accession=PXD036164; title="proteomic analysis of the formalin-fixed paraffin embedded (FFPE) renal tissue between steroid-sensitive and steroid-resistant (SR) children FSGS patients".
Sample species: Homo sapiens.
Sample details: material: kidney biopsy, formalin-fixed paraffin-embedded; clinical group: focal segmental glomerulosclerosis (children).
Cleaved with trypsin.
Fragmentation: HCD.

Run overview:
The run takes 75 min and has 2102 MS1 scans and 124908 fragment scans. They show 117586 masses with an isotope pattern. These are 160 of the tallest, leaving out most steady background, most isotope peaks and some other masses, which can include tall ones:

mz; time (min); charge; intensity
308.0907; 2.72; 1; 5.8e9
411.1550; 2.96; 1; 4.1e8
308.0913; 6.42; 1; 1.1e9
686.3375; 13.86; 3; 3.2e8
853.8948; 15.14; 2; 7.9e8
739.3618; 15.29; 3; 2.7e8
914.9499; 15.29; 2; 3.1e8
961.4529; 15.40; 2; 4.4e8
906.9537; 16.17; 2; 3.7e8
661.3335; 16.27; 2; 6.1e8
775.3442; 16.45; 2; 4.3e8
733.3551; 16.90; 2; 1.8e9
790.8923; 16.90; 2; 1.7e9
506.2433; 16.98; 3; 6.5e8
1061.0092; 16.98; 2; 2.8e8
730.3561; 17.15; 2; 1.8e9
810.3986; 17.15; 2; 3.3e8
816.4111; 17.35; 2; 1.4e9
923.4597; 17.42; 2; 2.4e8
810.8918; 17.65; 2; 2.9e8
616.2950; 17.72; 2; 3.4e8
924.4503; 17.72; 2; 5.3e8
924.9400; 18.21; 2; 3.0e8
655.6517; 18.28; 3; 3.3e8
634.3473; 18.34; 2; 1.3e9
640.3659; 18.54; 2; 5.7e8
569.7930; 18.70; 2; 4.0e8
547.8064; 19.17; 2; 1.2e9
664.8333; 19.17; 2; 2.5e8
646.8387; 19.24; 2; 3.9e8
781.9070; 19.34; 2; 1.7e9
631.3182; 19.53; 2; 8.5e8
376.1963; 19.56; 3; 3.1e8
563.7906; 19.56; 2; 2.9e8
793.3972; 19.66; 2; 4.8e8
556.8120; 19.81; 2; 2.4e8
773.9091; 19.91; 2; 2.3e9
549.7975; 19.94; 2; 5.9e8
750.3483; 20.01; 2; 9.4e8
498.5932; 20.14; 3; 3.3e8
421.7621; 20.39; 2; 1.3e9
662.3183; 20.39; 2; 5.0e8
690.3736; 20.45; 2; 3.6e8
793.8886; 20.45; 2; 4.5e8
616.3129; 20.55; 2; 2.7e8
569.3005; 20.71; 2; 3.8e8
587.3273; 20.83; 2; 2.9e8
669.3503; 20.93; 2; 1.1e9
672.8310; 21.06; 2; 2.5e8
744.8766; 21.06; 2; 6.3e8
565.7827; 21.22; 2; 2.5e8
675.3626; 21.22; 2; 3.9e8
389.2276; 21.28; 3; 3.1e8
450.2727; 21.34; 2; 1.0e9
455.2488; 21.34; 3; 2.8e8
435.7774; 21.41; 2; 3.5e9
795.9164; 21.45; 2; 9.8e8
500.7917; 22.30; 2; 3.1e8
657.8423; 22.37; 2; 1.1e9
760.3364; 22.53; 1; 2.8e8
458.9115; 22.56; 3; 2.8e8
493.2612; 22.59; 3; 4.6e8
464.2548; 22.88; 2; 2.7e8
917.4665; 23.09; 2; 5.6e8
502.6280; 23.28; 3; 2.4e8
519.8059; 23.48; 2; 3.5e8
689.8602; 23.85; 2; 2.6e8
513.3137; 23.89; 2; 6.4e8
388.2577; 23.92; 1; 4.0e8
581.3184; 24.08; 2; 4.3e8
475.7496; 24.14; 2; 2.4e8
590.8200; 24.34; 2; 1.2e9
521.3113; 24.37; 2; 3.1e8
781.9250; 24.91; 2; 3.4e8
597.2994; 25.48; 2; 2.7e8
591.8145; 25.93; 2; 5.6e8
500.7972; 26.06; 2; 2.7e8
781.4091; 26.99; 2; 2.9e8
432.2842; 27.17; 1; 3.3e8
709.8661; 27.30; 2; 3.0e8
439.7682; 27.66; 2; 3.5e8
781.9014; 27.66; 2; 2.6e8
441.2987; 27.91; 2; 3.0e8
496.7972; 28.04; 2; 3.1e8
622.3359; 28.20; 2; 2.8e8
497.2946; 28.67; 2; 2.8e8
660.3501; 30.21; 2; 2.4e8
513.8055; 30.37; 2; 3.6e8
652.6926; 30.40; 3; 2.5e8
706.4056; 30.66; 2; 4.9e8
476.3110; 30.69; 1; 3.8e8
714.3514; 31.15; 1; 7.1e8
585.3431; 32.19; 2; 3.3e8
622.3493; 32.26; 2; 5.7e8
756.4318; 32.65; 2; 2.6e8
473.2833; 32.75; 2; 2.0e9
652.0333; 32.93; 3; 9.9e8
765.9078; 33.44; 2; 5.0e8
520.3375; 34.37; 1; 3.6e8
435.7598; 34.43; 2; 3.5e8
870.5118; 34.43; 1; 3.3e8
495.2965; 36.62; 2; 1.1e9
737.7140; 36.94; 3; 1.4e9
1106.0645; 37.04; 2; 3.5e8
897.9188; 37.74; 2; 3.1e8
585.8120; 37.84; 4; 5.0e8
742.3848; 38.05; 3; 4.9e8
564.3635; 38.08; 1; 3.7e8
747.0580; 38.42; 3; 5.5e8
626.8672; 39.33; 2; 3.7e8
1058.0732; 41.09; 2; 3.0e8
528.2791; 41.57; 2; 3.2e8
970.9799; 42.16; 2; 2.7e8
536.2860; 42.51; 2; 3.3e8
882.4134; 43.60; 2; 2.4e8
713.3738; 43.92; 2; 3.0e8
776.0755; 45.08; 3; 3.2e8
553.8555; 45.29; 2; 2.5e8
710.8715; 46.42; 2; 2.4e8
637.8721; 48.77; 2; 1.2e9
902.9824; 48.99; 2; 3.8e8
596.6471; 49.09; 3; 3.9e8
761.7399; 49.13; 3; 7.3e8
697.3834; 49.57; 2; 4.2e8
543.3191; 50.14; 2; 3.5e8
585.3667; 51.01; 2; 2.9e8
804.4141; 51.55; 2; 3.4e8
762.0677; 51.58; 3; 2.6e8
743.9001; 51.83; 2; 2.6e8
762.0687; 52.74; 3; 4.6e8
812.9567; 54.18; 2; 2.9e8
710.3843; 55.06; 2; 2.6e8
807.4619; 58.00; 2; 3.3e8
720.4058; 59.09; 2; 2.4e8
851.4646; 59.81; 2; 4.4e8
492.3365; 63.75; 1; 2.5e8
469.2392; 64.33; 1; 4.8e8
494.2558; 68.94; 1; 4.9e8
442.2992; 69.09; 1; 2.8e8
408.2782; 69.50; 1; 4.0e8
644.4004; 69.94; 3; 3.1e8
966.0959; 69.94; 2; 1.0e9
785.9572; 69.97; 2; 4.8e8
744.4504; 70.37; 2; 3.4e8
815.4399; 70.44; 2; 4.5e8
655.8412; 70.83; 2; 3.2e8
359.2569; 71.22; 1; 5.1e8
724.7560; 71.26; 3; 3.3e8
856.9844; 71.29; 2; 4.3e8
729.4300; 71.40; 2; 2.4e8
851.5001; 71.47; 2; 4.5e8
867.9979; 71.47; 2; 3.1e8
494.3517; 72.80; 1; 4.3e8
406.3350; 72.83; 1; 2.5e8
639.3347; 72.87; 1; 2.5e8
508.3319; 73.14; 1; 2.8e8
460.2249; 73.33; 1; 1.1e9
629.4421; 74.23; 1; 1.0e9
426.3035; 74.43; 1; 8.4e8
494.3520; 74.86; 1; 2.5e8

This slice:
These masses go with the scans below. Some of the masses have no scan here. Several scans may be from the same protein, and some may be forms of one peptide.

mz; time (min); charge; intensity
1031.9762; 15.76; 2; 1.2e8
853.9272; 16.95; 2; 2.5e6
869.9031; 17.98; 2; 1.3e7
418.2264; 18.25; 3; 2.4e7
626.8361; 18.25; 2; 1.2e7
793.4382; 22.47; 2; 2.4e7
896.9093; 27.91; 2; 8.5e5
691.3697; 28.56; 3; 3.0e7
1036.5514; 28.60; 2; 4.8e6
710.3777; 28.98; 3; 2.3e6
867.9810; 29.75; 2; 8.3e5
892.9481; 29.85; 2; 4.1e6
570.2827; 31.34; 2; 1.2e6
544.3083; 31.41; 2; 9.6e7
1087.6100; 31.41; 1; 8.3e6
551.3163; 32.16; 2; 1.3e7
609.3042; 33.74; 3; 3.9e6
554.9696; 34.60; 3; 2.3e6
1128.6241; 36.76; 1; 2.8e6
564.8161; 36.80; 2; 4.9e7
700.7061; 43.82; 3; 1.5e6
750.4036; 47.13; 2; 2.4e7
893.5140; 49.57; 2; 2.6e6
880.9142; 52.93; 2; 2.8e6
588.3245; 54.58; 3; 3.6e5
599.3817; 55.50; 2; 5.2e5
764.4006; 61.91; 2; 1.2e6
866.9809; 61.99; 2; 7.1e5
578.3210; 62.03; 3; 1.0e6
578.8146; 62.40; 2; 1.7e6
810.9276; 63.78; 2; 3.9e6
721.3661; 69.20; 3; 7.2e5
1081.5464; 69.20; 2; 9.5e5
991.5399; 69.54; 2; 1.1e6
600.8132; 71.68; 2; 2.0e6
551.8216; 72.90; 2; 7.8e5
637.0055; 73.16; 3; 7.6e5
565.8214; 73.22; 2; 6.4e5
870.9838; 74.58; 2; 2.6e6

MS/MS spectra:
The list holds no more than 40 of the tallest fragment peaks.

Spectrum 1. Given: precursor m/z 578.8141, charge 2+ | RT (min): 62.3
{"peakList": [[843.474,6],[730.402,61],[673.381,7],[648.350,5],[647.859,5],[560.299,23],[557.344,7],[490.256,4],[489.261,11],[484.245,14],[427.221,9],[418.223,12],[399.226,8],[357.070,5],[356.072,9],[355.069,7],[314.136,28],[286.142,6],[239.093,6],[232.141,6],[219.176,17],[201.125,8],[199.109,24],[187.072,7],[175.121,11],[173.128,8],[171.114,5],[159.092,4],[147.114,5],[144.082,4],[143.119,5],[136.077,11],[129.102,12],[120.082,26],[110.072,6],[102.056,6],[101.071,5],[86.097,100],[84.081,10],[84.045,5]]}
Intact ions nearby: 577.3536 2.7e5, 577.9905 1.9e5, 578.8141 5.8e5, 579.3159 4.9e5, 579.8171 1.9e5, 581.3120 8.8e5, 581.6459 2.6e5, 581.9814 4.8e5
Interpreted peaks: 175.121 -> y1 +R; 232.141 -> y2 +G; 418.223 -> y3 +W; 489.261 -> y4 +A; 560.299 -> y5 +A; 673.381 -> y6 +L; 730.402 -> y7 +G; 843.474 -> y8 +I; 199.109 -> b2 +(+27.99)-VA; 314.136 -> b3 +D; 427.221 -> b4 +I; 484.245 -> b5 +G; 171.114 -> a2; 286.142 -> a3; 399.226 -> a4; 187.072 -> AD internal; 86.097 -> Imm-L/I; 159.092 -> Imm-W
Peptide: (+27.99)-VADIGLAAWGR
Match confidence: 0.90

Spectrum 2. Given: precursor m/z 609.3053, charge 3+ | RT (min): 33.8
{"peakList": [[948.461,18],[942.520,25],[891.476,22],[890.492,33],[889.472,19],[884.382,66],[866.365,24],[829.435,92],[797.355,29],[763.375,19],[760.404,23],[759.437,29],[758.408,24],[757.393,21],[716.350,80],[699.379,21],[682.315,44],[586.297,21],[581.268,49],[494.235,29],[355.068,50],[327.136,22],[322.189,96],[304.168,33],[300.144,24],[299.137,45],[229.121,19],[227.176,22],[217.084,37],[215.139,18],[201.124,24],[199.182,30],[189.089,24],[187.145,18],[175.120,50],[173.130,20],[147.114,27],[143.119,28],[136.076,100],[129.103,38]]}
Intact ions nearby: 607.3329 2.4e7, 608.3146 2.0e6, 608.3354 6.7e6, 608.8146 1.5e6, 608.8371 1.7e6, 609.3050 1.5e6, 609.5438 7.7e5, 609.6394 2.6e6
Interpreted peaks: 175.120 -> y1 +R; 322.189 -> y2 +F; 494.235 -> y4 +GD; 581.268 -> y5 +S; 682.315 -> y6 +T; 797.355 -> y7 +D; 884.382 -> y8 +S; 217.084 -> b2 +TD; 716.350 -> b6; 829.435 -> b7 +I; 942.520 -> b8 +I; 866.365 -> y8-18; 189.089 -> a2; 173.130 -> IS-28 internal; 199.182 -> II-28 internal; 201.124 -> IS internal; 227.176 -> II internal; 229.121 -> DL internal
Peptide: TDLEK(+14.02)DIISDTSGDFR
Match confidence: 0.55
Other possibilities: TDLE(+14.02)KDIISDTSGDFR 0.20; TDLEKD(+14.02)IISDTSGDFR 0.15
Localization is not certain.

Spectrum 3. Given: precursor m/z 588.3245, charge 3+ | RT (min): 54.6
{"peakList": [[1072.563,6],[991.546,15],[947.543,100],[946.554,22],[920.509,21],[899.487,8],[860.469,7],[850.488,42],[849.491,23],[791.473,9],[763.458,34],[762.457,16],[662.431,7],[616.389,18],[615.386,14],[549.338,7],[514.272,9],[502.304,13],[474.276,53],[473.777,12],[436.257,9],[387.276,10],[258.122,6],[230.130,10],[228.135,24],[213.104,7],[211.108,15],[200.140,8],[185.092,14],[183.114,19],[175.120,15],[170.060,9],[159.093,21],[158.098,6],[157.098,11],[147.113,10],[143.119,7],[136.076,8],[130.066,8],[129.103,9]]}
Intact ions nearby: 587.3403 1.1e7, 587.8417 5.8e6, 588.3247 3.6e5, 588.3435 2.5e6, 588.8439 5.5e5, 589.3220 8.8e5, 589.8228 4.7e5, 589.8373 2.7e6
Interpreted peaks: nothing assigned
Peptide: unassigned

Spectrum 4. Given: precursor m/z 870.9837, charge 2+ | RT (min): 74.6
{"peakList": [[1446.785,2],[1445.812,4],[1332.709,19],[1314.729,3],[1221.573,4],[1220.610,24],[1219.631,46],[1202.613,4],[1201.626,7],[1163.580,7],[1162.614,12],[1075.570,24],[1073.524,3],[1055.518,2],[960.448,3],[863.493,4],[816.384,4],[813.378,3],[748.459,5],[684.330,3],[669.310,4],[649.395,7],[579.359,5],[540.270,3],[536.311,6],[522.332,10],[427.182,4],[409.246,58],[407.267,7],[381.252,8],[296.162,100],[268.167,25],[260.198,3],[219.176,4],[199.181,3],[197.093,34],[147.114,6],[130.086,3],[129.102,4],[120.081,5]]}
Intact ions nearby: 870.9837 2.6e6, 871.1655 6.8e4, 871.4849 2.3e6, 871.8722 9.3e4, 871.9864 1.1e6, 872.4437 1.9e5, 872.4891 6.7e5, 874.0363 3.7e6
Interpreted peaks: 147.114 -> y1 +K; 260.198 -> y2 +L; 407.267 -> y3 +F; 536.311 -> y4 +E; 649.395 -> y5 +L; 748.459 -> y6 +V; 863.493 -> y7 +D; 1075.570 -> y9 +PD; 1162.614 -> y10 +S; 1219.631 -> y11 +G; 1332.709 -> y12 +L; 1445.812 -> y13 +I; 197.093 -> b2 +(+27.99)-AP; 296.162 -> b3 +V; 409.246 -> b4 +I; 522.332 -> b5 +L; 579.359 -> b6 +G; 129.102 -> y1-18; 130.086 -> y1-17; 1201.626 -> y11-18; 1202.613 -> y11-17; 268.167 -> a3; 381.252 -> a4; 427.182 -> PDDV internal; 540.270 -> PDDVL internal; 669.310 -> PDDVLE internal; 120.081 -> Imm-F
Peptide: (+27.99)-APVILGSPDDVLEFLK
Match confidence: 0.85

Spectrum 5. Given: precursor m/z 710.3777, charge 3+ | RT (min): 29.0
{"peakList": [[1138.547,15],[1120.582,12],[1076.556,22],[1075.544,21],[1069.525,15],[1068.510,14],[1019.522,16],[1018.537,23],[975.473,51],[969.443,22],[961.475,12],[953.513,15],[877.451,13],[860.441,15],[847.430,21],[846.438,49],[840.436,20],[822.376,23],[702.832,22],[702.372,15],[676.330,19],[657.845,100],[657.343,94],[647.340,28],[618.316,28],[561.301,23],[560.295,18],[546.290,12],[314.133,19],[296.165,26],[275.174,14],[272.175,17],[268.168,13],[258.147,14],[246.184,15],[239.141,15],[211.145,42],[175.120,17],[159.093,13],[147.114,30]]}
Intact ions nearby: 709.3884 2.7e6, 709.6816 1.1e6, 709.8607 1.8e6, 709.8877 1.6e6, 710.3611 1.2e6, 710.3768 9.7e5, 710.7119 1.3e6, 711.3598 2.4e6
Interpreted peaks: 147.114 -> y1 +K; 246.184 -> y2 +V; 546.290 -> y5 +GDQ; 647.340 -> y6 +T; 860.441 -> y8 +NV; 840.436 -> b8; 953.513 -> b9 +I
Peptide: AGIAH(+57.02)LYGIAGSTNVTGDQVK
Match confidence: 0.25
Other possibilities: (+57.02)-AGIAHLYGIAGSTNVTGDQVK 0.05
Localization is not certain.

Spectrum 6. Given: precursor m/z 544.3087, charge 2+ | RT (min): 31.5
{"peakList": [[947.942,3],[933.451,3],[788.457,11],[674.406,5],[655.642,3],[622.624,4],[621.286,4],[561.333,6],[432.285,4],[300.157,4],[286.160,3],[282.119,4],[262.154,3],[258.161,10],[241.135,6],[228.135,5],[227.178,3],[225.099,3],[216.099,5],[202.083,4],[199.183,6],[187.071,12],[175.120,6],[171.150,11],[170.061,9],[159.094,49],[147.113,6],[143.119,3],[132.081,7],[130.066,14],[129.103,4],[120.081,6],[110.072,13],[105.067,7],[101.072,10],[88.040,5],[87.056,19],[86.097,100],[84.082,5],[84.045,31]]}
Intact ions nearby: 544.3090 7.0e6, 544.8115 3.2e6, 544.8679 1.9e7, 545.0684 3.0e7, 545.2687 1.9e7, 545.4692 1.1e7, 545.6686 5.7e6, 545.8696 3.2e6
Interpreted peaks: 147.113 -> y1 +K; 432.285 -> y4 +TAI; 561.333 -> y5 +E; 674.406 -> y6 +I; 788.457 -> y7 +N; 187.071 -> b2 +DA; 300.157 -> b3 +L; 129.103 -> y1-18; 88.040 -> a1; 84.045 -> Imm-E-18; 84.082 -> Imm-K-17; 86.097 -> Imm-L/I; 87.056 -> Imm-N
Peptide: DALNIETAIK
Match confidence: 0.99

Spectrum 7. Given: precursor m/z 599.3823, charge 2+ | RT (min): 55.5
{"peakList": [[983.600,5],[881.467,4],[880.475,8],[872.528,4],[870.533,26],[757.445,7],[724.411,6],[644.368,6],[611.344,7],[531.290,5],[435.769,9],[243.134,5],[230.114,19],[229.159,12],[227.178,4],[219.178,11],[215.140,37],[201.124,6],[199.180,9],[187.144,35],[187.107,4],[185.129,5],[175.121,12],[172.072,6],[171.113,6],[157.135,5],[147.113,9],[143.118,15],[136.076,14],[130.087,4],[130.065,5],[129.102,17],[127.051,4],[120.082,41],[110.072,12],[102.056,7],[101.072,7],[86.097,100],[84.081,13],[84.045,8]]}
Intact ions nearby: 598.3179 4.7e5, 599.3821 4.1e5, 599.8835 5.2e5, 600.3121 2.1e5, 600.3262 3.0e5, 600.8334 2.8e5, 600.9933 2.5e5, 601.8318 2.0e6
Interpreted peaks: 147.113 -> y1 +K; 870.533 -> y8; 435.769 -> y8^2; 983.600 -> y9 +I; 215.140 -> b2 +TI; 129.102 -> y1-18; 130.087 -> y1-17; 187.144 -> a2; 157.135 -> AI-28 internal; 185.129 -> AI internal; 199.180 -> II-28 internal; 227.178 -> II internal; 611.344 -> PTLVEA internal; 84.045 -> Imm-E-18; 84.081 -> Imm-K-17; 86.097 -> Imm-L/I; 102.056 -> Imm-E
Peptide: TIIPTLVEAIK
Match confidence: 0.90

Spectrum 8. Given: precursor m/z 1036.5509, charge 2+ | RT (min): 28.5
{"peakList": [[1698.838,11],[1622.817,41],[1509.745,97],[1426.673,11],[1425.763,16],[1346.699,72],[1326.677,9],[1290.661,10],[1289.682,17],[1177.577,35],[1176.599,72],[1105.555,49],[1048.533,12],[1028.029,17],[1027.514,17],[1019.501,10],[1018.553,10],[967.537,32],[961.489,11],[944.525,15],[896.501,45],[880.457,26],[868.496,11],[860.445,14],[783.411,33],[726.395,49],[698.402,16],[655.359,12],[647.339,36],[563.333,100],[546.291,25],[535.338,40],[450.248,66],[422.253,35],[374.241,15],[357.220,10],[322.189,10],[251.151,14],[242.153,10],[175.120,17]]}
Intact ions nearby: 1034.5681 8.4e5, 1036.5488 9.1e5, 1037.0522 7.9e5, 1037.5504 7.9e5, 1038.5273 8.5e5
Interpreted peaks: 374.241 -> y3 +QVK; 546.291 -> y5 +GD; 647.339 -> y6 +T; 860.445 -> y8 +NV; 961.489 -> y9 +T; 1048.533 -> y10 +S; 1105.555 -> y11 +G; 1176.599 -> y12 +A; 1289.682 -> y13 +I; 1346.699 -> y14 +G; 1509.745 -> y15 +Y; 1622.817 -> y16 +L; 880.457 -> y17^2 +H; 242.153 -> b3 +AGI; 450.248 -> b5 +AH; 563.333 -> b6 +L; 726.395 -> b7 +Y; 783.411 -> b8 +G; 896.501 -> b9 +I; 967.537 -> b10 +A; 1326.677 -> b14; 1425.763 -> b15 +V; 1698.838 -> b18 +TGD; 357.220 -> y3-17; 422.253 -> a5; 535.338 -> a6; 698.402 -> a7; 1028.029 -> prec-17^2; 251.151 -> HL internal; 322.189 -> IAH internal
Peptide: AGIAHLYGIAGSTNVTGDQVK
Match confidence: 0.99

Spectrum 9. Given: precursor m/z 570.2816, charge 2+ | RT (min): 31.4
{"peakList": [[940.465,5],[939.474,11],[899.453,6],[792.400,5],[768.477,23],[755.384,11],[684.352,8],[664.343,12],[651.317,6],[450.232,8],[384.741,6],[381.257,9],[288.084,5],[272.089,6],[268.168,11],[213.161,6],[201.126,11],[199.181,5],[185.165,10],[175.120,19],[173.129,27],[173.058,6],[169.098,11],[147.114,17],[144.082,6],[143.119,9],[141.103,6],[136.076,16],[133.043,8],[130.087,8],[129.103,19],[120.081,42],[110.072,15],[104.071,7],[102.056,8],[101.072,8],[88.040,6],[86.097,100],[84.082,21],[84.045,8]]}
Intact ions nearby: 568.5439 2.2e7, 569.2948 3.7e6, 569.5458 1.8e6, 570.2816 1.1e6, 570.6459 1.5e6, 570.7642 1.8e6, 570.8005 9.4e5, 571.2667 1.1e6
Interpreted peaks: 175.120 -> y1 +R; 684.352 -> y5; 755.384 -> y6 +A; 272.089 -> b2 +(+27.99)-QD; 84.045 -> Imm-Q-17; 86.097 -> Imm-L/I; 88.040 -> Imm-D; 101.072 -> Imm-Q; 120.081 -> Imm-F; 136.076 -> Imm-Y
Peptide: (+27.99)-QDIAFAYQR
Match confidence: 0.40

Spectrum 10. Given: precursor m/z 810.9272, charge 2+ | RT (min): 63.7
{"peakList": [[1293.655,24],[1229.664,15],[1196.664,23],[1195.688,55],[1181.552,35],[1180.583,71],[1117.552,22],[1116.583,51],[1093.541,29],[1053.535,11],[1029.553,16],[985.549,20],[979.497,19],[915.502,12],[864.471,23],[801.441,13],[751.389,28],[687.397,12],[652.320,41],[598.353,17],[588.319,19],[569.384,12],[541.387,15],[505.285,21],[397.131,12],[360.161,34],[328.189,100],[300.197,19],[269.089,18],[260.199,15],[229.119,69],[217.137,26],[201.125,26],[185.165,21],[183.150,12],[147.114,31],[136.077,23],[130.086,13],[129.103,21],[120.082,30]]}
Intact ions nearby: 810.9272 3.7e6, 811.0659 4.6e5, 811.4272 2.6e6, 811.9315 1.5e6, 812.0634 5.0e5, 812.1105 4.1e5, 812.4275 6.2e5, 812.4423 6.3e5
Interpreted peaks: 147.114 -> y1 +K; 260.199 -> y2 +L; 505.285 -> y4 +NM; 652.320 -> y5 +M(+15.99); 751.389 -> y6 +V; 864.471 -> y7 +L; 979.497 -> y8 +D; 1093.541 -> y9 +N; 1180.583 -> y10 +S; 1293.655 -> y11 +L; 229.119 -> b2 +LD; 328.189 -> b3 +V; 1116.583 -> b10; 129.103 -> y1-18; 130.086 -> y1-17; 588.319 -> y5-64; 915.502 -> y8-64; 1029.553 -> y9-64; 1229.664 -> y11-64; 201.125 -> a2; 300.197 -> a3
Peptide: LDVLSNDLVM(+15.99)NMLK
Match confidence: 0.95

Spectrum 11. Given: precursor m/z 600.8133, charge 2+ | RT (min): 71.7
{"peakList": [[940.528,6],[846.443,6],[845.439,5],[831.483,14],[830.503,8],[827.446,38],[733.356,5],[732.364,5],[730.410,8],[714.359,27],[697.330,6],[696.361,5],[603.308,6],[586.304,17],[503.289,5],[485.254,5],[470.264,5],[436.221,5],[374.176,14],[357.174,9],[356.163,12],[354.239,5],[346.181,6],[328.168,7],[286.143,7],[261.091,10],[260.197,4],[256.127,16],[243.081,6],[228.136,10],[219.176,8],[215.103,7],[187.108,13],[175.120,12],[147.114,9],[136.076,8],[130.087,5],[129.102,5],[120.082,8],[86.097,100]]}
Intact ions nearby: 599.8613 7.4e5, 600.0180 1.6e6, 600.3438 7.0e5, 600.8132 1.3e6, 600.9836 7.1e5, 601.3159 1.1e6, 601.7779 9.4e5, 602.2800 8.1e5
Interpreted peaks: 175.120 -> y1 +R; 485.254 -> y3 +YF; 586.304 -> y4 +T; 714.359 -> y5 +Q; 827.446 -> y6 +L; 940.528 -> y7 +I; 261.091 -> b2 +(+27.99)-MT; 374.176 -> b3 +I; 697.330 -> y5-17; 243.081 -> b2-18; 356.163 -> b3-18; 346.181 -> a3; 86.097 -> Imm-L/I; 120.082 -> Imm-F; 136.076 -> Imm-Y
Peptide: (+27.99)-MTILQTYFR
Match confidence: 0.85

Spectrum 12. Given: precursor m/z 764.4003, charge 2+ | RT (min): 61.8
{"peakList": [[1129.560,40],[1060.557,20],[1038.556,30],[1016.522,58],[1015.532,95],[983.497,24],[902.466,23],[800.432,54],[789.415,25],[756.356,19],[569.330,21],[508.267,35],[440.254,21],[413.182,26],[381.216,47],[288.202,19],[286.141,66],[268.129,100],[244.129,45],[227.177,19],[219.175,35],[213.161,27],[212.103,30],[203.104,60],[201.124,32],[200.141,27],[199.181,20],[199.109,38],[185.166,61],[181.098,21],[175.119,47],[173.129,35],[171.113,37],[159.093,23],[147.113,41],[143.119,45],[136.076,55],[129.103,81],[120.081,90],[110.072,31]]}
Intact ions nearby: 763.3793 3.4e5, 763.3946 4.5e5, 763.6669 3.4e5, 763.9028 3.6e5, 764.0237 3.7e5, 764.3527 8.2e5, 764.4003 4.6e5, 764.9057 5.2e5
Interpreted peaks: 147.113 -> y1 +K; 789.415 -> y6; 1015.532 -> y8 +PE; 508.267 -> y8^2; 1129.560 -> y9 +N; 199.109 -> b2 +(+27.99)-GI; 286.141 -> b3 +S; 129.103 -> y1-18; 181.098 -> b2-18; 268.129 -> b3-18; 381.216 -> b4-18; 171.113 -> a2; 159.093 -> Imm-W
Peptide: (+27.99)-GISLNPEQWSQLK
Match confidence: 0.85

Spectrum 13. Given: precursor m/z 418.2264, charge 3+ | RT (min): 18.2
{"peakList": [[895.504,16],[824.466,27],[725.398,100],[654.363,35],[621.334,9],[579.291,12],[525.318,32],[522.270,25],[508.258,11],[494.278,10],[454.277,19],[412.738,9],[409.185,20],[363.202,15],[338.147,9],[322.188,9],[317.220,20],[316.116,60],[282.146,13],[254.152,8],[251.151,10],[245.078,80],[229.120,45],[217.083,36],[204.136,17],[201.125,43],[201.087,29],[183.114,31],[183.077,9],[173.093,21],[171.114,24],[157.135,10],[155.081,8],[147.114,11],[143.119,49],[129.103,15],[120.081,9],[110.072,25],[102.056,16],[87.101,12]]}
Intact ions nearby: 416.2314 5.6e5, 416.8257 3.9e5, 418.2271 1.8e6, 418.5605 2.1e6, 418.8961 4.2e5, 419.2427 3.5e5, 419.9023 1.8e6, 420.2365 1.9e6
Interpreted peaks: 147.114 -> y1 +K; 204.136 -> y2 +G; 317.220 -> y3 +L; 454.277 -> y4 +H; 525.318 -> y5 +A; 654.363 -> y6 +E; 725.398 -> y7 +A; 363.202 -> y7^2; 824.466 -> y8 +V; 412.738 -> y8^2; 895.504 -> y9 +A; 229.120 -> b2 +LD; 129.103 -> y1-18; 201.125 -> a2; 143.119 -> AV-28 internal; 171.114 -> AV internal; 173.093 -> EA-28 internal; 183.077 -> EA-18 internal; 201.087 -> EA internal; 217.083 -> DE-28 internal; 245.078 -> DE internal; 251.151 -> HL internal; 316.116 -> DEA internal; 322.188 -> AHL internal; 338.147 -> EAH internal; 409.185 -> AEAH internal; 102.056 -> Imm-E; 110.072 -> Imm-H
Peptide: LDEAVAEAHLGK
Match confidence: 0.99

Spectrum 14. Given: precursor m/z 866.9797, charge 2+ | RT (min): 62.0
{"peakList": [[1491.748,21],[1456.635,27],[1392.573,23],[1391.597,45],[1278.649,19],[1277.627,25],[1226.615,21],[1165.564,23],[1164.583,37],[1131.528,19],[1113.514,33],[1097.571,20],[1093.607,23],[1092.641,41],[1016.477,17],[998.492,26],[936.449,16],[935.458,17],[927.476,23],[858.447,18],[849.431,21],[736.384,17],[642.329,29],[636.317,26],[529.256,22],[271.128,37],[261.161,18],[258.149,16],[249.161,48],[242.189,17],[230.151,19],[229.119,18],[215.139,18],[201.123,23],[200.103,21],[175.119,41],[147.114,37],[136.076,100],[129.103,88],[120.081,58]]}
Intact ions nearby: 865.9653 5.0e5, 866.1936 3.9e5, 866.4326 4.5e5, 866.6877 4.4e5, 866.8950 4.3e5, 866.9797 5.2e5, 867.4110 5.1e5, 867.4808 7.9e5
Interpreted peaks: 147.114 -> y1 +K; 636.317 -> y5; 1164.583 -> y10; 1491.748 -> y13 +DVL; 242.189 -> b2 +KL; 129.103 -> y1-18; 858.447 -> prec-17^2
Peptide: KLDVLSNDLVMNMLK
Match confidence: 0.90

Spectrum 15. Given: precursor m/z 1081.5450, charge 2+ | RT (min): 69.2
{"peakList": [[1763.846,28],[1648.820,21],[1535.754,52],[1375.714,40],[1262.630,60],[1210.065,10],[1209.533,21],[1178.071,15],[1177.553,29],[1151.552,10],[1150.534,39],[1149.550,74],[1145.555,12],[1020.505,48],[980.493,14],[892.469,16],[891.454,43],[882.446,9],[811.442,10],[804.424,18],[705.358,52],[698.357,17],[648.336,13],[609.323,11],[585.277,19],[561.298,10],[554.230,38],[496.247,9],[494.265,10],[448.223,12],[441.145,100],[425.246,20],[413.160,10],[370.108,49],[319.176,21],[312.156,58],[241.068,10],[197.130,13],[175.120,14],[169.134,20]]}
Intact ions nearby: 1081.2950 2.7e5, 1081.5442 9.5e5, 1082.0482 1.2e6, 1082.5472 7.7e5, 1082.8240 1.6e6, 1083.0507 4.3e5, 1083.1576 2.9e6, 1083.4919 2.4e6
Interpreted peaks: 175.120 -> y1 +R; 319.176 -> y3 +GS; 448.223 -> y4 +E; 561.298 -> y5 +L; 648.336 -> y6 +S; 705.358 -> y7 +G; 804.424 -> y8 +V; 891.454 -> y9 +S; 1020.505 -> y10 +E; 1149.550 -> y11 +E; 1262.630 -> y12 +L; 1375.714 -> y13 +L; 1535.754 -> y14 +C(+57.02); 1648.820 -> y15 +L; 1763.846 -> y16 +D; 980.493 -> y18^2 +PV; 496.247 -> b5-18; 609.323 -> b6-18; 882.446 -> b8-18; 169.134 -> PV-28 internal; 197.130 -> PV internal; 312.156 -> PVD internal; 585.277 -> PVDLC(+57.02) internal; 698.357 -> PVDLC(+57.02)L internal
Peptide: TTPVDLC(+57.02)LLEESVGSLEGSR
Match confidence: 0.99

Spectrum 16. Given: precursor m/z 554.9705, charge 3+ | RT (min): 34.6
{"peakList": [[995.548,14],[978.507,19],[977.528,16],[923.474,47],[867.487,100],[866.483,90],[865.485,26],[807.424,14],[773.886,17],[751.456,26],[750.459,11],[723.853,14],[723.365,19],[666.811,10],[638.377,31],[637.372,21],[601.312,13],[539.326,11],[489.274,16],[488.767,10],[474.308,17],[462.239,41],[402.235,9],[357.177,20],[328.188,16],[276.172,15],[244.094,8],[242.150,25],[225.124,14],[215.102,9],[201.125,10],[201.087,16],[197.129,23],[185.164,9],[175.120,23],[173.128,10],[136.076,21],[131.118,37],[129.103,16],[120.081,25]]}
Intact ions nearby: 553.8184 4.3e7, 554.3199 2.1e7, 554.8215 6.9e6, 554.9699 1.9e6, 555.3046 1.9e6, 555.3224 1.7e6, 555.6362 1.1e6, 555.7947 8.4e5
Interpreted peaks: 175.120 -> y1 +R; 923.474 -> y7; 462.239 -> y7^2; 201.087 -> b2 +EA
Peptide: EAVLDVIPTDIH(+57.02)QR
Match confidence: 0.30

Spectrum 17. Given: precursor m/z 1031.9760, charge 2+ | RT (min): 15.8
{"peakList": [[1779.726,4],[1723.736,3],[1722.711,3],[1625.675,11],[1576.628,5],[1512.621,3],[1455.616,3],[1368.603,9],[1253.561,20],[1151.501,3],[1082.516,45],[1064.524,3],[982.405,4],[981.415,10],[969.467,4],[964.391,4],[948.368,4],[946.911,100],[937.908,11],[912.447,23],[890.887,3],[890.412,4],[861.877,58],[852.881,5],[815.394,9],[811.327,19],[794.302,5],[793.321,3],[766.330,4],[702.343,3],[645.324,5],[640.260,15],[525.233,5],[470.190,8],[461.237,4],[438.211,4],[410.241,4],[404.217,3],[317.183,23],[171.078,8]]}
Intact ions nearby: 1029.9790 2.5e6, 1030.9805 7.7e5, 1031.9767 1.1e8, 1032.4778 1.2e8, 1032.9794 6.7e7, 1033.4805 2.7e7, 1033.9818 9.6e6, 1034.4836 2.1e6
Interpreted peaks: 1368.603 -> y12; 461.237 -> b4; 766.330 -> b7 +M(+15.99)SA; 1253.561 -> b12; 981.415 -> y8-17; 793.321 -> y14-17^2; 702.343 -> b7-64
Peptide: AEFIM(+15.99)SATPTMGNTDFWK
Match confidence: 0.30

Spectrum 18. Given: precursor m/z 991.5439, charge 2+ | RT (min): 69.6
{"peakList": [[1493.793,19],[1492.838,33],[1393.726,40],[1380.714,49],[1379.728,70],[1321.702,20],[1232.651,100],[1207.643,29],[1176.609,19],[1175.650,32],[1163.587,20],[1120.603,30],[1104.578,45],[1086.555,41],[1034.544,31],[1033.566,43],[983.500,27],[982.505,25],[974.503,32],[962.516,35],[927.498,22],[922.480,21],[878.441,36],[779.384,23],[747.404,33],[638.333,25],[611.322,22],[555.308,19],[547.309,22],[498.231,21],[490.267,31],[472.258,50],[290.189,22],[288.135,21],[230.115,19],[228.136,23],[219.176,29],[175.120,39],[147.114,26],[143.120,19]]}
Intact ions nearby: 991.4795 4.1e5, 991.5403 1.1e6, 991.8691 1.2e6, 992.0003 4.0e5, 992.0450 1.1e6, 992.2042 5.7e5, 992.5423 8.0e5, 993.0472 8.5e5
Interpreted peaks: 147.114 -> y1 +K; 547.309 -> y5; 962.516 -> y9; 1033.566 -> y10 +A; 1104.578 -> y11 +A; 1175.650 -> y12 +A; 1232.651 -> y13 +G; 1379.728 -> y14 +F; 490.267 -> b5; 472.258 -> b5-18; 230.115 -> AAS internal
Peptide: AIGTFLFGAAASQSLTDIAK
Match confidence: 0.90

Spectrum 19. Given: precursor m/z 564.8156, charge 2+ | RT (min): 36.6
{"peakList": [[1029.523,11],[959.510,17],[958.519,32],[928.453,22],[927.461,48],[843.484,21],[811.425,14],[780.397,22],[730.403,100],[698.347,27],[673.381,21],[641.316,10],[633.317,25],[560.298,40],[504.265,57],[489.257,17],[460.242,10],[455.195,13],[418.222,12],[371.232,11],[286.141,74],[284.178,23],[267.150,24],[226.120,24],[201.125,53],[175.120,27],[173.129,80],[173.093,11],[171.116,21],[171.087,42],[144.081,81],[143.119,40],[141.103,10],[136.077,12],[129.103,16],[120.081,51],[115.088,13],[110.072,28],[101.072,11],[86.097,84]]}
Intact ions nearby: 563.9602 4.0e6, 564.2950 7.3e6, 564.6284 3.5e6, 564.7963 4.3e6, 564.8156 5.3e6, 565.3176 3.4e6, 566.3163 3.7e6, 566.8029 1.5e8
Compared with scan 1, the neutral mass is about 28.00 Da lighter. The peaks in common include scan 1's y1, y3, y4, y5, y6, y7 and y8. Shifted by that mass: scan 1's b2 to 171.116, b3 to 286.141.
Interpreted peaks: 175.120 -> y1 +R; 418.222 -> y3 +WG; 489.257 -> y4 +A; 560.298 -> y5 +A; 673.381 -> y6 +L; 730.403 -> y7 +G; 843.484 -> y8 +I; 958.519 -> y9 +D; 171.116 -> b2 +VA; 286.141 -> b3 +D; 143.119 -> a2; 86.097 -> Imm-L/I
Peptide: VADIGLAAWGR
Match confidence: 0.99

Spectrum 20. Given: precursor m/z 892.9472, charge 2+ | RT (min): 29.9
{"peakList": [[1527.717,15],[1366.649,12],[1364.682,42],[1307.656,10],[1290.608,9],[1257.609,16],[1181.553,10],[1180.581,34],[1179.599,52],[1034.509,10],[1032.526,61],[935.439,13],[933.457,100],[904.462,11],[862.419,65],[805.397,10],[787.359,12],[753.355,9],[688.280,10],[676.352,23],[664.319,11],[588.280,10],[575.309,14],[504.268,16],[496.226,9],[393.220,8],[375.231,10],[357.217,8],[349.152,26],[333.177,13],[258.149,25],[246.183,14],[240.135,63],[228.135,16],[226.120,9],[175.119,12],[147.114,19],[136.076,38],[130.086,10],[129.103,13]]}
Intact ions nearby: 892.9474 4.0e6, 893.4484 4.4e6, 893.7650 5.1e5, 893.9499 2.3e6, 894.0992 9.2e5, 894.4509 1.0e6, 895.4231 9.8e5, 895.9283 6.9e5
Interpreted peaks: 147.114 -> y1 +K; 246.183 -> y2 +V; 375.231 -> y3 +E; 504.268 -> y4 +E; 575.309 -> y5 +A; 676.352 -> y6 +T; 805.397 -> y7 +E; 862.419 -> y8 +G; 933.457 -> y9 +A; 1032.526 -> y10 +V; 1179.599 -> y11 +F; 1307.656 -> y12 +Q; 1364.682 -> y13 +G; 1527.717 -> y14 +Y; 258.149 -> b3 +ASV; 753.355 -> b7; 129.103 -> y1-18; 130.086 -> y1-17; 357.217 -> y3-18; 1290.608 -> y12-17; 240.135 -> b3-18; 588.280 -> b6-18; 228.135 -> VAG internal; 349.152 -> YGQ internal; 136.076 -> Imm-Y
Peptide: ASVYGQFVAGETAEEVK
Match confidence: 0.99

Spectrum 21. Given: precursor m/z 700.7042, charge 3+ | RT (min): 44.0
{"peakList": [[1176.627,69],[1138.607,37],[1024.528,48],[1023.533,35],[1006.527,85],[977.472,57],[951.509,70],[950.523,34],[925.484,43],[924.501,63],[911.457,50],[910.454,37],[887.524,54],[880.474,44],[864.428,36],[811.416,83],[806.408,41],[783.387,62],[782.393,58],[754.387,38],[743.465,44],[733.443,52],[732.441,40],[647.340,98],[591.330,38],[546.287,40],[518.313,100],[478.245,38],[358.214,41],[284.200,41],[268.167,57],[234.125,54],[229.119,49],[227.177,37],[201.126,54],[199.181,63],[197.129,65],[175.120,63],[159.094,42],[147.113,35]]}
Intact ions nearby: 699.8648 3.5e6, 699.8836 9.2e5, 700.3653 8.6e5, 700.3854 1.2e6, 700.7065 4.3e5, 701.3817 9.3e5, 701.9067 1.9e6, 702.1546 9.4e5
Interpreted peaks: 147.113 -> y1 +K; 546.287 -> y5; 647.340 -> y6 +T; 478.245 -> b5; 591.330 -> b6 +L; 754.387 -> b7 +Y; 811.416 -> b8 +G; 924.501 -> b9 +I; 806.408 -> b17^2; 977.472 -> b20^2 +DQV
Peptide: (+27.99)-AGIAHLYGIAGSTNVTGDQVK
Match confidence: 0.30

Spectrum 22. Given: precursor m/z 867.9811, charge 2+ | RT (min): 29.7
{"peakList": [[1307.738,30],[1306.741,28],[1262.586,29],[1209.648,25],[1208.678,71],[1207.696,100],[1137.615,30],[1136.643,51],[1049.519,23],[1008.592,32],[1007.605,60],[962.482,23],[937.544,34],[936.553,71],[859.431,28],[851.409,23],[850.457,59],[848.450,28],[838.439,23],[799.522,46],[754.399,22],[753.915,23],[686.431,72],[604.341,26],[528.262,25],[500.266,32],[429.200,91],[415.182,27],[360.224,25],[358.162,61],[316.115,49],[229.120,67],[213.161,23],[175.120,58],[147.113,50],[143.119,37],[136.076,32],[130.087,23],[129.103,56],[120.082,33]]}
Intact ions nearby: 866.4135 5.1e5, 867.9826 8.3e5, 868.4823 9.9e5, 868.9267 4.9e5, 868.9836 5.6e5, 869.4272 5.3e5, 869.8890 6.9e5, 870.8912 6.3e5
Relative to scan 13, this peptide measures about 482.29 Da heavier. Shared peaks include scan 13's b2 and y1. Moved by the same mass: that scan's y2 to 686.431 (y6 here), y4 to 936.553 (y8 here), y5 to 1007.605 (y9 here), y6 to 1136.643 (y10 here), y7 to 1207.696 (y11 here).
Interpreted peaks: 147.113 -> y1 +K; 360.224 -> y3 +NV; 686.431 -> y6 +GK(+27.99)L; 936.553 -> y8 +HL; 1007.605 -> y9 +A; 1136.643 -> y10 +E; 1207.696 -> y11 +A; 604.341 -> y11^2; 1306.741 -> y12 +V; 753.915 -> y14^2 +EA; 229.120 -> b2 +LD; 358.162 -> b3 +E; 429.200 -> b4 +A; 528.262 -> b5 +V; 1049.519 -> b10; 129.103 -> y1-18; 130.087 -> y1-17; 316.115 -> DEA internal; 415.182 -> DEAV internal; 1307.738 -> y12 iso1
Peptide: LDEAVAEAHLGK(+27.99)LNVK
Match confidence: 0.85

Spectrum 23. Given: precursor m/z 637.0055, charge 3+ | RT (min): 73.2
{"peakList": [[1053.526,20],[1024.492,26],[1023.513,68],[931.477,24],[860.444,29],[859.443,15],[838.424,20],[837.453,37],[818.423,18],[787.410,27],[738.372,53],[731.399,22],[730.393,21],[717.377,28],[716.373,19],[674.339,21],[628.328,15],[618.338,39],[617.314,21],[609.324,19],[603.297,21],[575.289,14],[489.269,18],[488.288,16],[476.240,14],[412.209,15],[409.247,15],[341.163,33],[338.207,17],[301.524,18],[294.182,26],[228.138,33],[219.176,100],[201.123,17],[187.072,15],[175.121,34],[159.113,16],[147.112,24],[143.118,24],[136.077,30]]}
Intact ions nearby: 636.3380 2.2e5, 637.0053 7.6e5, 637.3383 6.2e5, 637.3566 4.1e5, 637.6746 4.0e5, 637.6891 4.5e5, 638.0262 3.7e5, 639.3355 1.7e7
Interpreted peaks: 147.112 -> y1 +K; 294.182 -> y2 +F; 609.324 -> y5 +DSI; 738.372 -> y6 +E; 1023.513 -> y9 +GEV; 228.138 -> b2 +VQ; 603.297 -> b5 +MIM; 716.373 -> b6 +L; 787.410 -> b7 +A; 341.163 -> b3-18
Peptide: VQMIMLAVGEVEDSIFK
Match confidence: 0.99

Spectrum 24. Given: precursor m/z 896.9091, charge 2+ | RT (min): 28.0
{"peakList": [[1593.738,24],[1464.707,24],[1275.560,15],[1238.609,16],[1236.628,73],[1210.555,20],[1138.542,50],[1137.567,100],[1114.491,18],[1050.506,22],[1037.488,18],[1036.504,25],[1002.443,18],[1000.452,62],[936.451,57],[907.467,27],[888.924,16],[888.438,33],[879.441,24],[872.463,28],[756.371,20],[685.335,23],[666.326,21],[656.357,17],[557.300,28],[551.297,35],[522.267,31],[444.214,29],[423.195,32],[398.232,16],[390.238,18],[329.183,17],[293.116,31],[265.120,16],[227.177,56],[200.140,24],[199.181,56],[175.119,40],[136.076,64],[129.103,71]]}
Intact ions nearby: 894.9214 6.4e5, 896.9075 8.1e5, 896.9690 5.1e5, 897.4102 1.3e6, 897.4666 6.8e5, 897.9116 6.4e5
Interpreted peaks: 423.195 -> y3 +M(+15.99)EK; 522.267 -> y4 +V; 685.335 -> y5 +Y; 756.371 -> y6 +A; 1000.452 -> y8 +PM(+15.99); 1114.491 -> y9 +N; 227.177 -> b2 +LL; 390.238 -> b3 +Y; 129.103 -> y1-18; 936.451 -> y8-64; 1050.506 -> y9-64; 199.181 -> a2; 136.076 -> Imm-Y
Peptide: LLYEC(+57.02)NPM(+15.99)AYVM(+15.99)EK
Match confidence: 0.99

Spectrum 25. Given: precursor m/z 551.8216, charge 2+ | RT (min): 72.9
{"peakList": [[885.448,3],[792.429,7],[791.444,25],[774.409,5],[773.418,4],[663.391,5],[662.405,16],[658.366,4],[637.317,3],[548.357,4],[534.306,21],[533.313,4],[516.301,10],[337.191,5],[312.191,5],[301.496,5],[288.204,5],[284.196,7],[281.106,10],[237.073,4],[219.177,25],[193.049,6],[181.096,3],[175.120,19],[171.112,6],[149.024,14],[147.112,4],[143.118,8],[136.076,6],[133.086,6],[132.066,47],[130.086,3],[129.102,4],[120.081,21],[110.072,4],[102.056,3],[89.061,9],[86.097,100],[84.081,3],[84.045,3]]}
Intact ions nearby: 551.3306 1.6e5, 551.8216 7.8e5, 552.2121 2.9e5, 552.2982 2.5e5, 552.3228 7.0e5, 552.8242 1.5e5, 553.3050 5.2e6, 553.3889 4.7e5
Interpreted peaks: 175.120 -> y1 +R; 288.204 -> y2 +L; 548.357 -> y4 +FL; 662.405 -> y5 +N; 791.444 -> y6 +E; 312.191 -> b3 +(+27.99)-IGL; 181.096 -> b2-18; 171.112 -> a2; 284.196 -> a3; 84.045 -> Imm-E-18; 86.097 -> Imm-L/I; 102.056 -> Imm-E; 120.081 -> Imm-F
Peptide: (+27.99)-IGLENFLLR
Match confidence: 0.75

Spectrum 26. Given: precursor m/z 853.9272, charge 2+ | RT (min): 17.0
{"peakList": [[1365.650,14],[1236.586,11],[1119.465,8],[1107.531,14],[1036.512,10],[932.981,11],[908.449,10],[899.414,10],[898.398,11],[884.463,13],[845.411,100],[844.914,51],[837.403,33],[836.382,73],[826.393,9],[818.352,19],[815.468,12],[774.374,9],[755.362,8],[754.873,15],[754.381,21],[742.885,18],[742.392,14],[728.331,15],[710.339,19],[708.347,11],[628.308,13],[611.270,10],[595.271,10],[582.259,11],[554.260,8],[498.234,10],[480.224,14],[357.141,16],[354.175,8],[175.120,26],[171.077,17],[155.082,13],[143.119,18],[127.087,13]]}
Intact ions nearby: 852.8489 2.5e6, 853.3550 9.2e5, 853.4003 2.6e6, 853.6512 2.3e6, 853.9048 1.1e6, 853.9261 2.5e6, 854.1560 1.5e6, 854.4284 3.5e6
Interpreted peaks: 175.120 -> y1 +R; 837.403 -> y6; 908.449 -> y7 +A; 1036.512 -> y8 +Q; 1107.531 -> y9 +A; 1236.586 -> y10 +E; 1365.650 -> y11 +E; 754.381 -> y12^2 +K(+14.02); 844.914 -> prec-18^2; 845.411 -> prec-17^2
Peptide: QAK(+14.02)EEAQAEIEQYR
Match confidence: 0.85

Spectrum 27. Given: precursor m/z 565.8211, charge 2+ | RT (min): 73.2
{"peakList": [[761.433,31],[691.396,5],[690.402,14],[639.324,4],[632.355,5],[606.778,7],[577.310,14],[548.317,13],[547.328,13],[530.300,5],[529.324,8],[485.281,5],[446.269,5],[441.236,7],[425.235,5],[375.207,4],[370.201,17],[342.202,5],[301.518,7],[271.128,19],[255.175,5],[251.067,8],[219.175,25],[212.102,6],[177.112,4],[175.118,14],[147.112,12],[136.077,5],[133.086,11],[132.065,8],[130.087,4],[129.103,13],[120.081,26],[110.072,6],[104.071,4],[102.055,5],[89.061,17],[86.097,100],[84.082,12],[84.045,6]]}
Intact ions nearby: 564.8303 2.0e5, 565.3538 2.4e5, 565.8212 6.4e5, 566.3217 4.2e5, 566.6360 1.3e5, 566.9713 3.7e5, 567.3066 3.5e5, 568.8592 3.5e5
Interpreted peaks: 175.118 -> y1 +R; 446.269 -> y4 +SAI; 577.310 -> y5 +M; 690.402 -> y6 +L; 761.433 -> y7 +A; 271.128 -> b2 +(+27.99)-EL; 370.201 -> b3 +V; 441.236 -> b4 +A; 342.202 -> a3; 84.045 -> Imm-E-18; 86.097 -> Imm-L/I; 102.055 -> Imm-E
Peptide: (+27.99)-ELVALMSAIR
Match confidence: 0.90

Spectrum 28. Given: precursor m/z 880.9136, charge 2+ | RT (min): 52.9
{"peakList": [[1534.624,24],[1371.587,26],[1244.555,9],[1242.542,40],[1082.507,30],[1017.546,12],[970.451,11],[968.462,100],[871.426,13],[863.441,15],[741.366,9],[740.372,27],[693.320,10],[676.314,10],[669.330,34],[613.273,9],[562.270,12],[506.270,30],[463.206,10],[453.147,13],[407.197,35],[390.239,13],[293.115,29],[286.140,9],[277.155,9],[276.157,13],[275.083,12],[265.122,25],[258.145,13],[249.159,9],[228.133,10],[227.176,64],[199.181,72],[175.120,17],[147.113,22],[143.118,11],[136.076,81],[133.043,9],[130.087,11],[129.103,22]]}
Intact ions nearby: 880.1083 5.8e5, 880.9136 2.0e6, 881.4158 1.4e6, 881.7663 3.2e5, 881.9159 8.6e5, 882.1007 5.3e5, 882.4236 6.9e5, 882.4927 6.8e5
Against scan 24, the neutral mass is about 31.99 Da lighter. Recurring here: scan 24's b2 and b3. Moved by the same mass: scan 24's y8 to 968.462, y9 to 1082.507.
Interpreted peaks: 147.113 -> y1 +K; 276.157 -> y2 +E; 407.197 -> y3 +M; 506.270 -> y4 +V; 669.330 -> y5 +Y; 740.372 -> y6 +A; 968.462 -> y8 +PM; 1082.507 -> y9 +N; 1242.542 -> y10 +C(+57.02); 1371.587 -> y11 +E; 227.176 -> b2 +LL; 390.239 -> b3 +Y; 129.103 -> y1-18; 130.087 -> y1-17; 258.145 -> y2-18; 199.181 -> a2; 249.159 -> LY-28 internal; 265.122 -> YE-28 internal; 275.083 -> C(+57.02)N internal; 277.155 -> LY internal; 293.115 -> YE internal; 453.147 -> YEC(+57.02) internal; 463.206 -> PMAY internal; 562.270 -> PMAYV internal; 133.043 -> Imm-C(cam); 136.076 -> Imm-Y
Peptide: LLYEC(+57.02)NPMAYVMEK
Match confidence: 0.99

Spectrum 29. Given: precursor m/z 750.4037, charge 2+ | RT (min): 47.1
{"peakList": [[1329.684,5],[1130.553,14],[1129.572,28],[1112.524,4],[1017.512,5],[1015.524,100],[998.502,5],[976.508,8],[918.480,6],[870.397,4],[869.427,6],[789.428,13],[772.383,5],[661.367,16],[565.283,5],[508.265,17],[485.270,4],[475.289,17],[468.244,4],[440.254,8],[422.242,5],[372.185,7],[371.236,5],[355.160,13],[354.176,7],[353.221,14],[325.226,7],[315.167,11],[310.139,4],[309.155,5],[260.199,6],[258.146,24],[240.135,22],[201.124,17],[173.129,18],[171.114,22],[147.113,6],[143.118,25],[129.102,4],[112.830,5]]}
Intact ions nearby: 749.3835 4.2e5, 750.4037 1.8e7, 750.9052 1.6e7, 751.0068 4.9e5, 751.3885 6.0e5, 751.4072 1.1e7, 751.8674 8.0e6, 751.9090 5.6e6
Compared with scan 12, the neutral mass is about 27.99 Da lighter. Recurring here: scan 12's y1, y6, y8, y8^2 and y9. Shifted by that mass: scan 12's b2 to 171.114, b3 to 258.146.
Interpreted peaks: 147.113 -> y1 +K; 260.199 -> y2 +L; 475.289 -> y4 +SQ; 661.367 -> y5 +W; 789.428 -> y6 +Q; 918.480 -> y7 +E; 1015.524 -> y8 +P; 508.265 -> y8^2; 1129.572 -> y9 +N; 565.283 -> y9^2; 1329.684 -> y11 +SL; 171.114 -> b2 +GI; 258.146 -> b3 +S; 485.270 -> b5 +LN; 129.102 -> y1-18; 998.502 -> y8-17; 240.135 -> b3-18; 353.221 -> b4-18; 468.244 -> b5-17; 143.118 -> a2; 173.129 -> IS-28 internal; 201.124 -> IS internal; 315.167 -> SLN internal; 355.160 -> PEQ internal
Peptide: GISLNPEQWSQLK
Match confidence: 0.99

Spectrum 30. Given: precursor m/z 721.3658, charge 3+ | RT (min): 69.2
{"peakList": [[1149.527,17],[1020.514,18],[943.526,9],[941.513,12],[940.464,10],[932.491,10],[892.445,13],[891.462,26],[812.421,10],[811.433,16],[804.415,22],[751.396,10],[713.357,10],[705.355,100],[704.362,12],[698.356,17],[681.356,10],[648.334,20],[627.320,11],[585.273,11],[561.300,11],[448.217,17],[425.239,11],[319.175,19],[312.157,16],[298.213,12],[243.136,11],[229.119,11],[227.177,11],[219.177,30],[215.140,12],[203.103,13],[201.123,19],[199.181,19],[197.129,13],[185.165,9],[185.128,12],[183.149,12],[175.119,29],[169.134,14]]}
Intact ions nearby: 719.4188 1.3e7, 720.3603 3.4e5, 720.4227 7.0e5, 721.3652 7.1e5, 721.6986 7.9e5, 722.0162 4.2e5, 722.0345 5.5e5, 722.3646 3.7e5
Same neutral mass as scan 15, at another charge and at about the same time. The peaks in common include scan 15's y4, y5, y6, y7, y8, y9, y10 and y11.
Interpreted peaks: 175.119 -> y1 +R; 319.175 -> y3 +GS; 448.217 -> y4 +E; 561.300 -> y5 +L; 648.334 -> y6 +S; 705.355 -> y7 +G; 804.415 -> y8 +V; 891.462 -> y9 +S; 1020.514 -> y10 +E; 1149.527 -> y11 +E; 203.103 -> b2 +TT; 169.134 -> PV-28 internal; 197.129 -> PV internal; 199.181 -> LL-28 internal; 201.123 -> SL internal; 215.140 -> LE-28 internal; 227.177 -> LL internal; 229.119 -> DL internal; 243.136 -> LE internal; 312.157 -> PVD internal; 425.239 -> PVDL internal; 585.273 -> PVDLC(+57.02) internal; 698.356 -> PVDLC(+57.02)L internal
Peptide: TTPVDLC(+57.02)LLEESVGSLEGSR
Match confidence: 0.99

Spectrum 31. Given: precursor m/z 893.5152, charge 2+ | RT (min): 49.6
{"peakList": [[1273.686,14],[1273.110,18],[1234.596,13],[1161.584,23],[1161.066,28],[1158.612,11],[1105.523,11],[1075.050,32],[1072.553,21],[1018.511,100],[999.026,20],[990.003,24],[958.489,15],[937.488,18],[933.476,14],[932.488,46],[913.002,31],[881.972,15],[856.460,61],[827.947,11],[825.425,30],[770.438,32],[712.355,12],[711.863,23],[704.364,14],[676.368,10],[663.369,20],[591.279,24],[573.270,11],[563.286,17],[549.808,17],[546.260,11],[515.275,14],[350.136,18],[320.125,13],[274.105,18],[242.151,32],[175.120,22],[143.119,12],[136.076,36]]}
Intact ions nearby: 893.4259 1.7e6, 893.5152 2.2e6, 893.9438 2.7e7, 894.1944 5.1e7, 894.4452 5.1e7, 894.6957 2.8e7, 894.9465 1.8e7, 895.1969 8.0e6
Interpreted peaks: 175.120 -> y1 +R; 515.275 -> b5
Peptide: TK(+14.02)GVDEVTIVNILTNR
Match confidence: 0.25
Other possibilities: TKGVD(+14.02)EVTIVNILTNR 0.05
Localization is not certain.

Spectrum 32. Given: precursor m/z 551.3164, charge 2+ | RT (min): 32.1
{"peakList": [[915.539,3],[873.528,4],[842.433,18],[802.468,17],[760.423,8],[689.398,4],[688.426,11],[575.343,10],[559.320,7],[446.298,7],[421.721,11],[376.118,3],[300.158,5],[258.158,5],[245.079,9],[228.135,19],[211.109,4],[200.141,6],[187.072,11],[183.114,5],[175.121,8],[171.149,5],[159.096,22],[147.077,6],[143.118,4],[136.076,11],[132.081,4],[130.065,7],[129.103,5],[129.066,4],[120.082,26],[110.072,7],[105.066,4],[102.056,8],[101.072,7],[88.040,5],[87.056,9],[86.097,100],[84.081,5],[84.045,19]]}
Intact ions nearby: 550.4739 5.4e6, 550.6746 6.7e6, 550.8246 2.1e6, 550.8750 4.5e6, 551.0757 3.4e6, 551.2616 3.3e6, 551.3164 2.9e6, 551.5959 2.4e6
Compared with scan 6, this peptide measures about 14.02 Da heavier. The peaks in common include scan 6's b2 and b3. Shifted by that mass: scan 6's y4 to 446.298, y5 to 575.343, y6 to 688.426, y7 to 802.468.
Interpreted peaks: 446.298 -> y4; 575.343 -> y5 +E; 688.426 -> y6 +I; 802.468 -> y7 +N; 187.072 -> b2 +DA; 300.158 -> b3 +L; 143.118 -> y1-18; 88.040 -> a1; 84.045 -> Imm-E-18; 86.097 -> Imm-L/I; 87.056 -> Imm-N; 102.056 -> Imm-E
Peptide: DALNIETAIK(+14.02)
Match confidence: 0.60
Other possibilities: DALNIE(+14.02)TAIK 0.10
Localization is not certain.

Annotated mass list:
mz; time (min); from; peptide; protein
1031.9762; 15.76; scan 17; AEFIM(+15.99)SATPTMGNTDFWK (only a guess); PARP4, if the peptide is right
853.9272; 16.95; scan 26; QAK(+14.02)EEAQAEIEQYR; ATP6V1G1
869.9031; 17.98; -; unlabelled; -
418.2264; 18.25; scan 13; LDEAVAEAHLGK; AHCY
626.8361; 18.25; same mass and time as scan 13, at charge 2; LDEAVAEAHLGK; AHCY
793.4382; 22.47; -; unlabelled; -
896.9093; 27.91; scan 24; LLYEC(+57.02)NPM(+15.99)AYVM(+15.99)EK; FBP1
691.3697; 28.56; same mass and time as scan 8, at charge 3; AGIAHLYGIAGSTNVTGDQVK; FBP1
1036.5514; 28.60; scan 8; AGIAHLYGIAGSTNVTGDQVK; FBP1
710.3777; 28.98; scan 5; AGIAH(+57.02)LYGIAGSTNVTGDQVK (only a guess); FBP1, if the peptide is right
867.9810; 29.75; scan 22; LDEAVAEAHLGK(+27.99)LNVK; AHCY
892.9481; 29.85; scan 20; ASVYGQFVAGETAEEVK; PRODH2
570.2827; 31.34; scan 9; (+27.99)-QDIAFAYQR (only a guess); ANXA2, if the peptide is right
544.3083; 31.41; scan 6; DALNIETAIK; ANXA2 (or a close relative)
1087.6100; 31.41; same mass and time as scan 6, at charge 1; DALNIETAIK; ANXA2 (or a close relative)
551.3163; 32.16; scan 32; DALNIETAIK(+14.02) (uncertain); ANXA2 (or a close relative), if the peptide is right
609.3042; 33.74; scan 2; TDLEK(+14.02)DIISDTSGDFR (site uncertain); ANXA2 (or a close relative)
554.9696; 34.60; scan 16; EAVLDVIPTDIH(+57.02)QR (only a guess); FBP1, if the peptide is right
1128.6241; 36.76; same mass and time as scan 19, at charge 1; VADIGLAAWGR; AHCY
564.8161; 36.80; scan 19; VADIGLAAWGR; AHCY
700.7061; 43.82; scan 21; (+27.99)-AGIAHLYGIAGSTNVTGDQVK (only a guess); FBP1, if the peptide is right
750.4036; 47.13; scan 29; GISLNPEQWSQLK; SUB1
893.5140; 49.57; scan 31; TK(+14.02)GVDEVTIVNILTNR (only a guess); ANXA2, if the peptide is right
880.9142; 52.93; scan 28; LLYEC(+57.02)NPMAYVMEK; FBP1
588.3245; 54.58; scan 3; unlabelled; -
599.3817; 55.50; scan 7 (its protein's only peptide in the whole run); TIIPTLVEAIK; DFFB (rests on one peptide)
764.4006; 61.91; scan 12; (+27.99)-GISLNPEQWSQLK; SUB1
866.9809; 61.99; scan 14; KLDVLSNDLVMNMLK; FBP1
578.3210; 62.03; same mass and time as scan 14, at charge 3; KLDVLSNDLVMNMLK; FBP1
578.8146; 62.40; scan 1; (+27.99)-VADIGLAAWGR; AHCY
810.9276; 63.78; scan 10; LDVLSNDLVM(+15.99)NMLK; FBP1
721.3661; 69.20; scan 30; TTPVDLC(+57.02)LLEESVGSLEGSR; PARP4
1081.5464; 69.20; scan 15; TTPVDLC(+57.02)LLEESVGSLEGSR; PARP4
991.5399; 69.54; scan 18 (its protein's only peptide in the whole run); AIGTFLFGAAASQSLTDIAK; PLPP1 (rests on one peptide)
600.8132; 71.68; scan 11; (+27.99)-MTILQTYFR; ATP6V1G1
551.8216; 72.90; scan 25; (+27.99)-IGLENFLLR (uncertain); SNX4, if the peptide is right
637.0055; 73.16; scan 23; VQMIMLAVGEVEDSIFK; XRN2
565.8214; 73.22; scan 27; (+27.99)-ELVALMSAIR; LTA4H
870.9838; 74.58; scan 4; (+27.99)-APVILGSPDDVLEFLK; FBP1

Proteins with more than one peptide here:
- Scans 1, 13, 19 and 22: 3 peptides of Adenosylhomocysteinase (AHCY, P23526). These scans cover residues 9-19 and 390-405 of its 432 residues.
- Scans 2 and 6: 2 peptides of Annexin A2 (ANXA2, P07355). These scans cover residues 38-47 and 153-168 of its 339 residues. Each could also come from a close relative. Scans 9, 31 and 32 may belong here too.
- Scans 4, 8, 10, 14, 24 and 28: 5 peptides of Fructose-1,6-bisphosphatase 1 (FBP1, P09467). These scans cover residues 52-87, 278-291 and 315-330 of its 338 residues. Scans 5, 16 and 21 may belong here too.
- Scans 11 and 26: 2 peptides of V-type proton ATPase subunit G 1 (ATP6V1G1, O75348). These scans cover residues 35-48 and 81-89 of its 118 residues.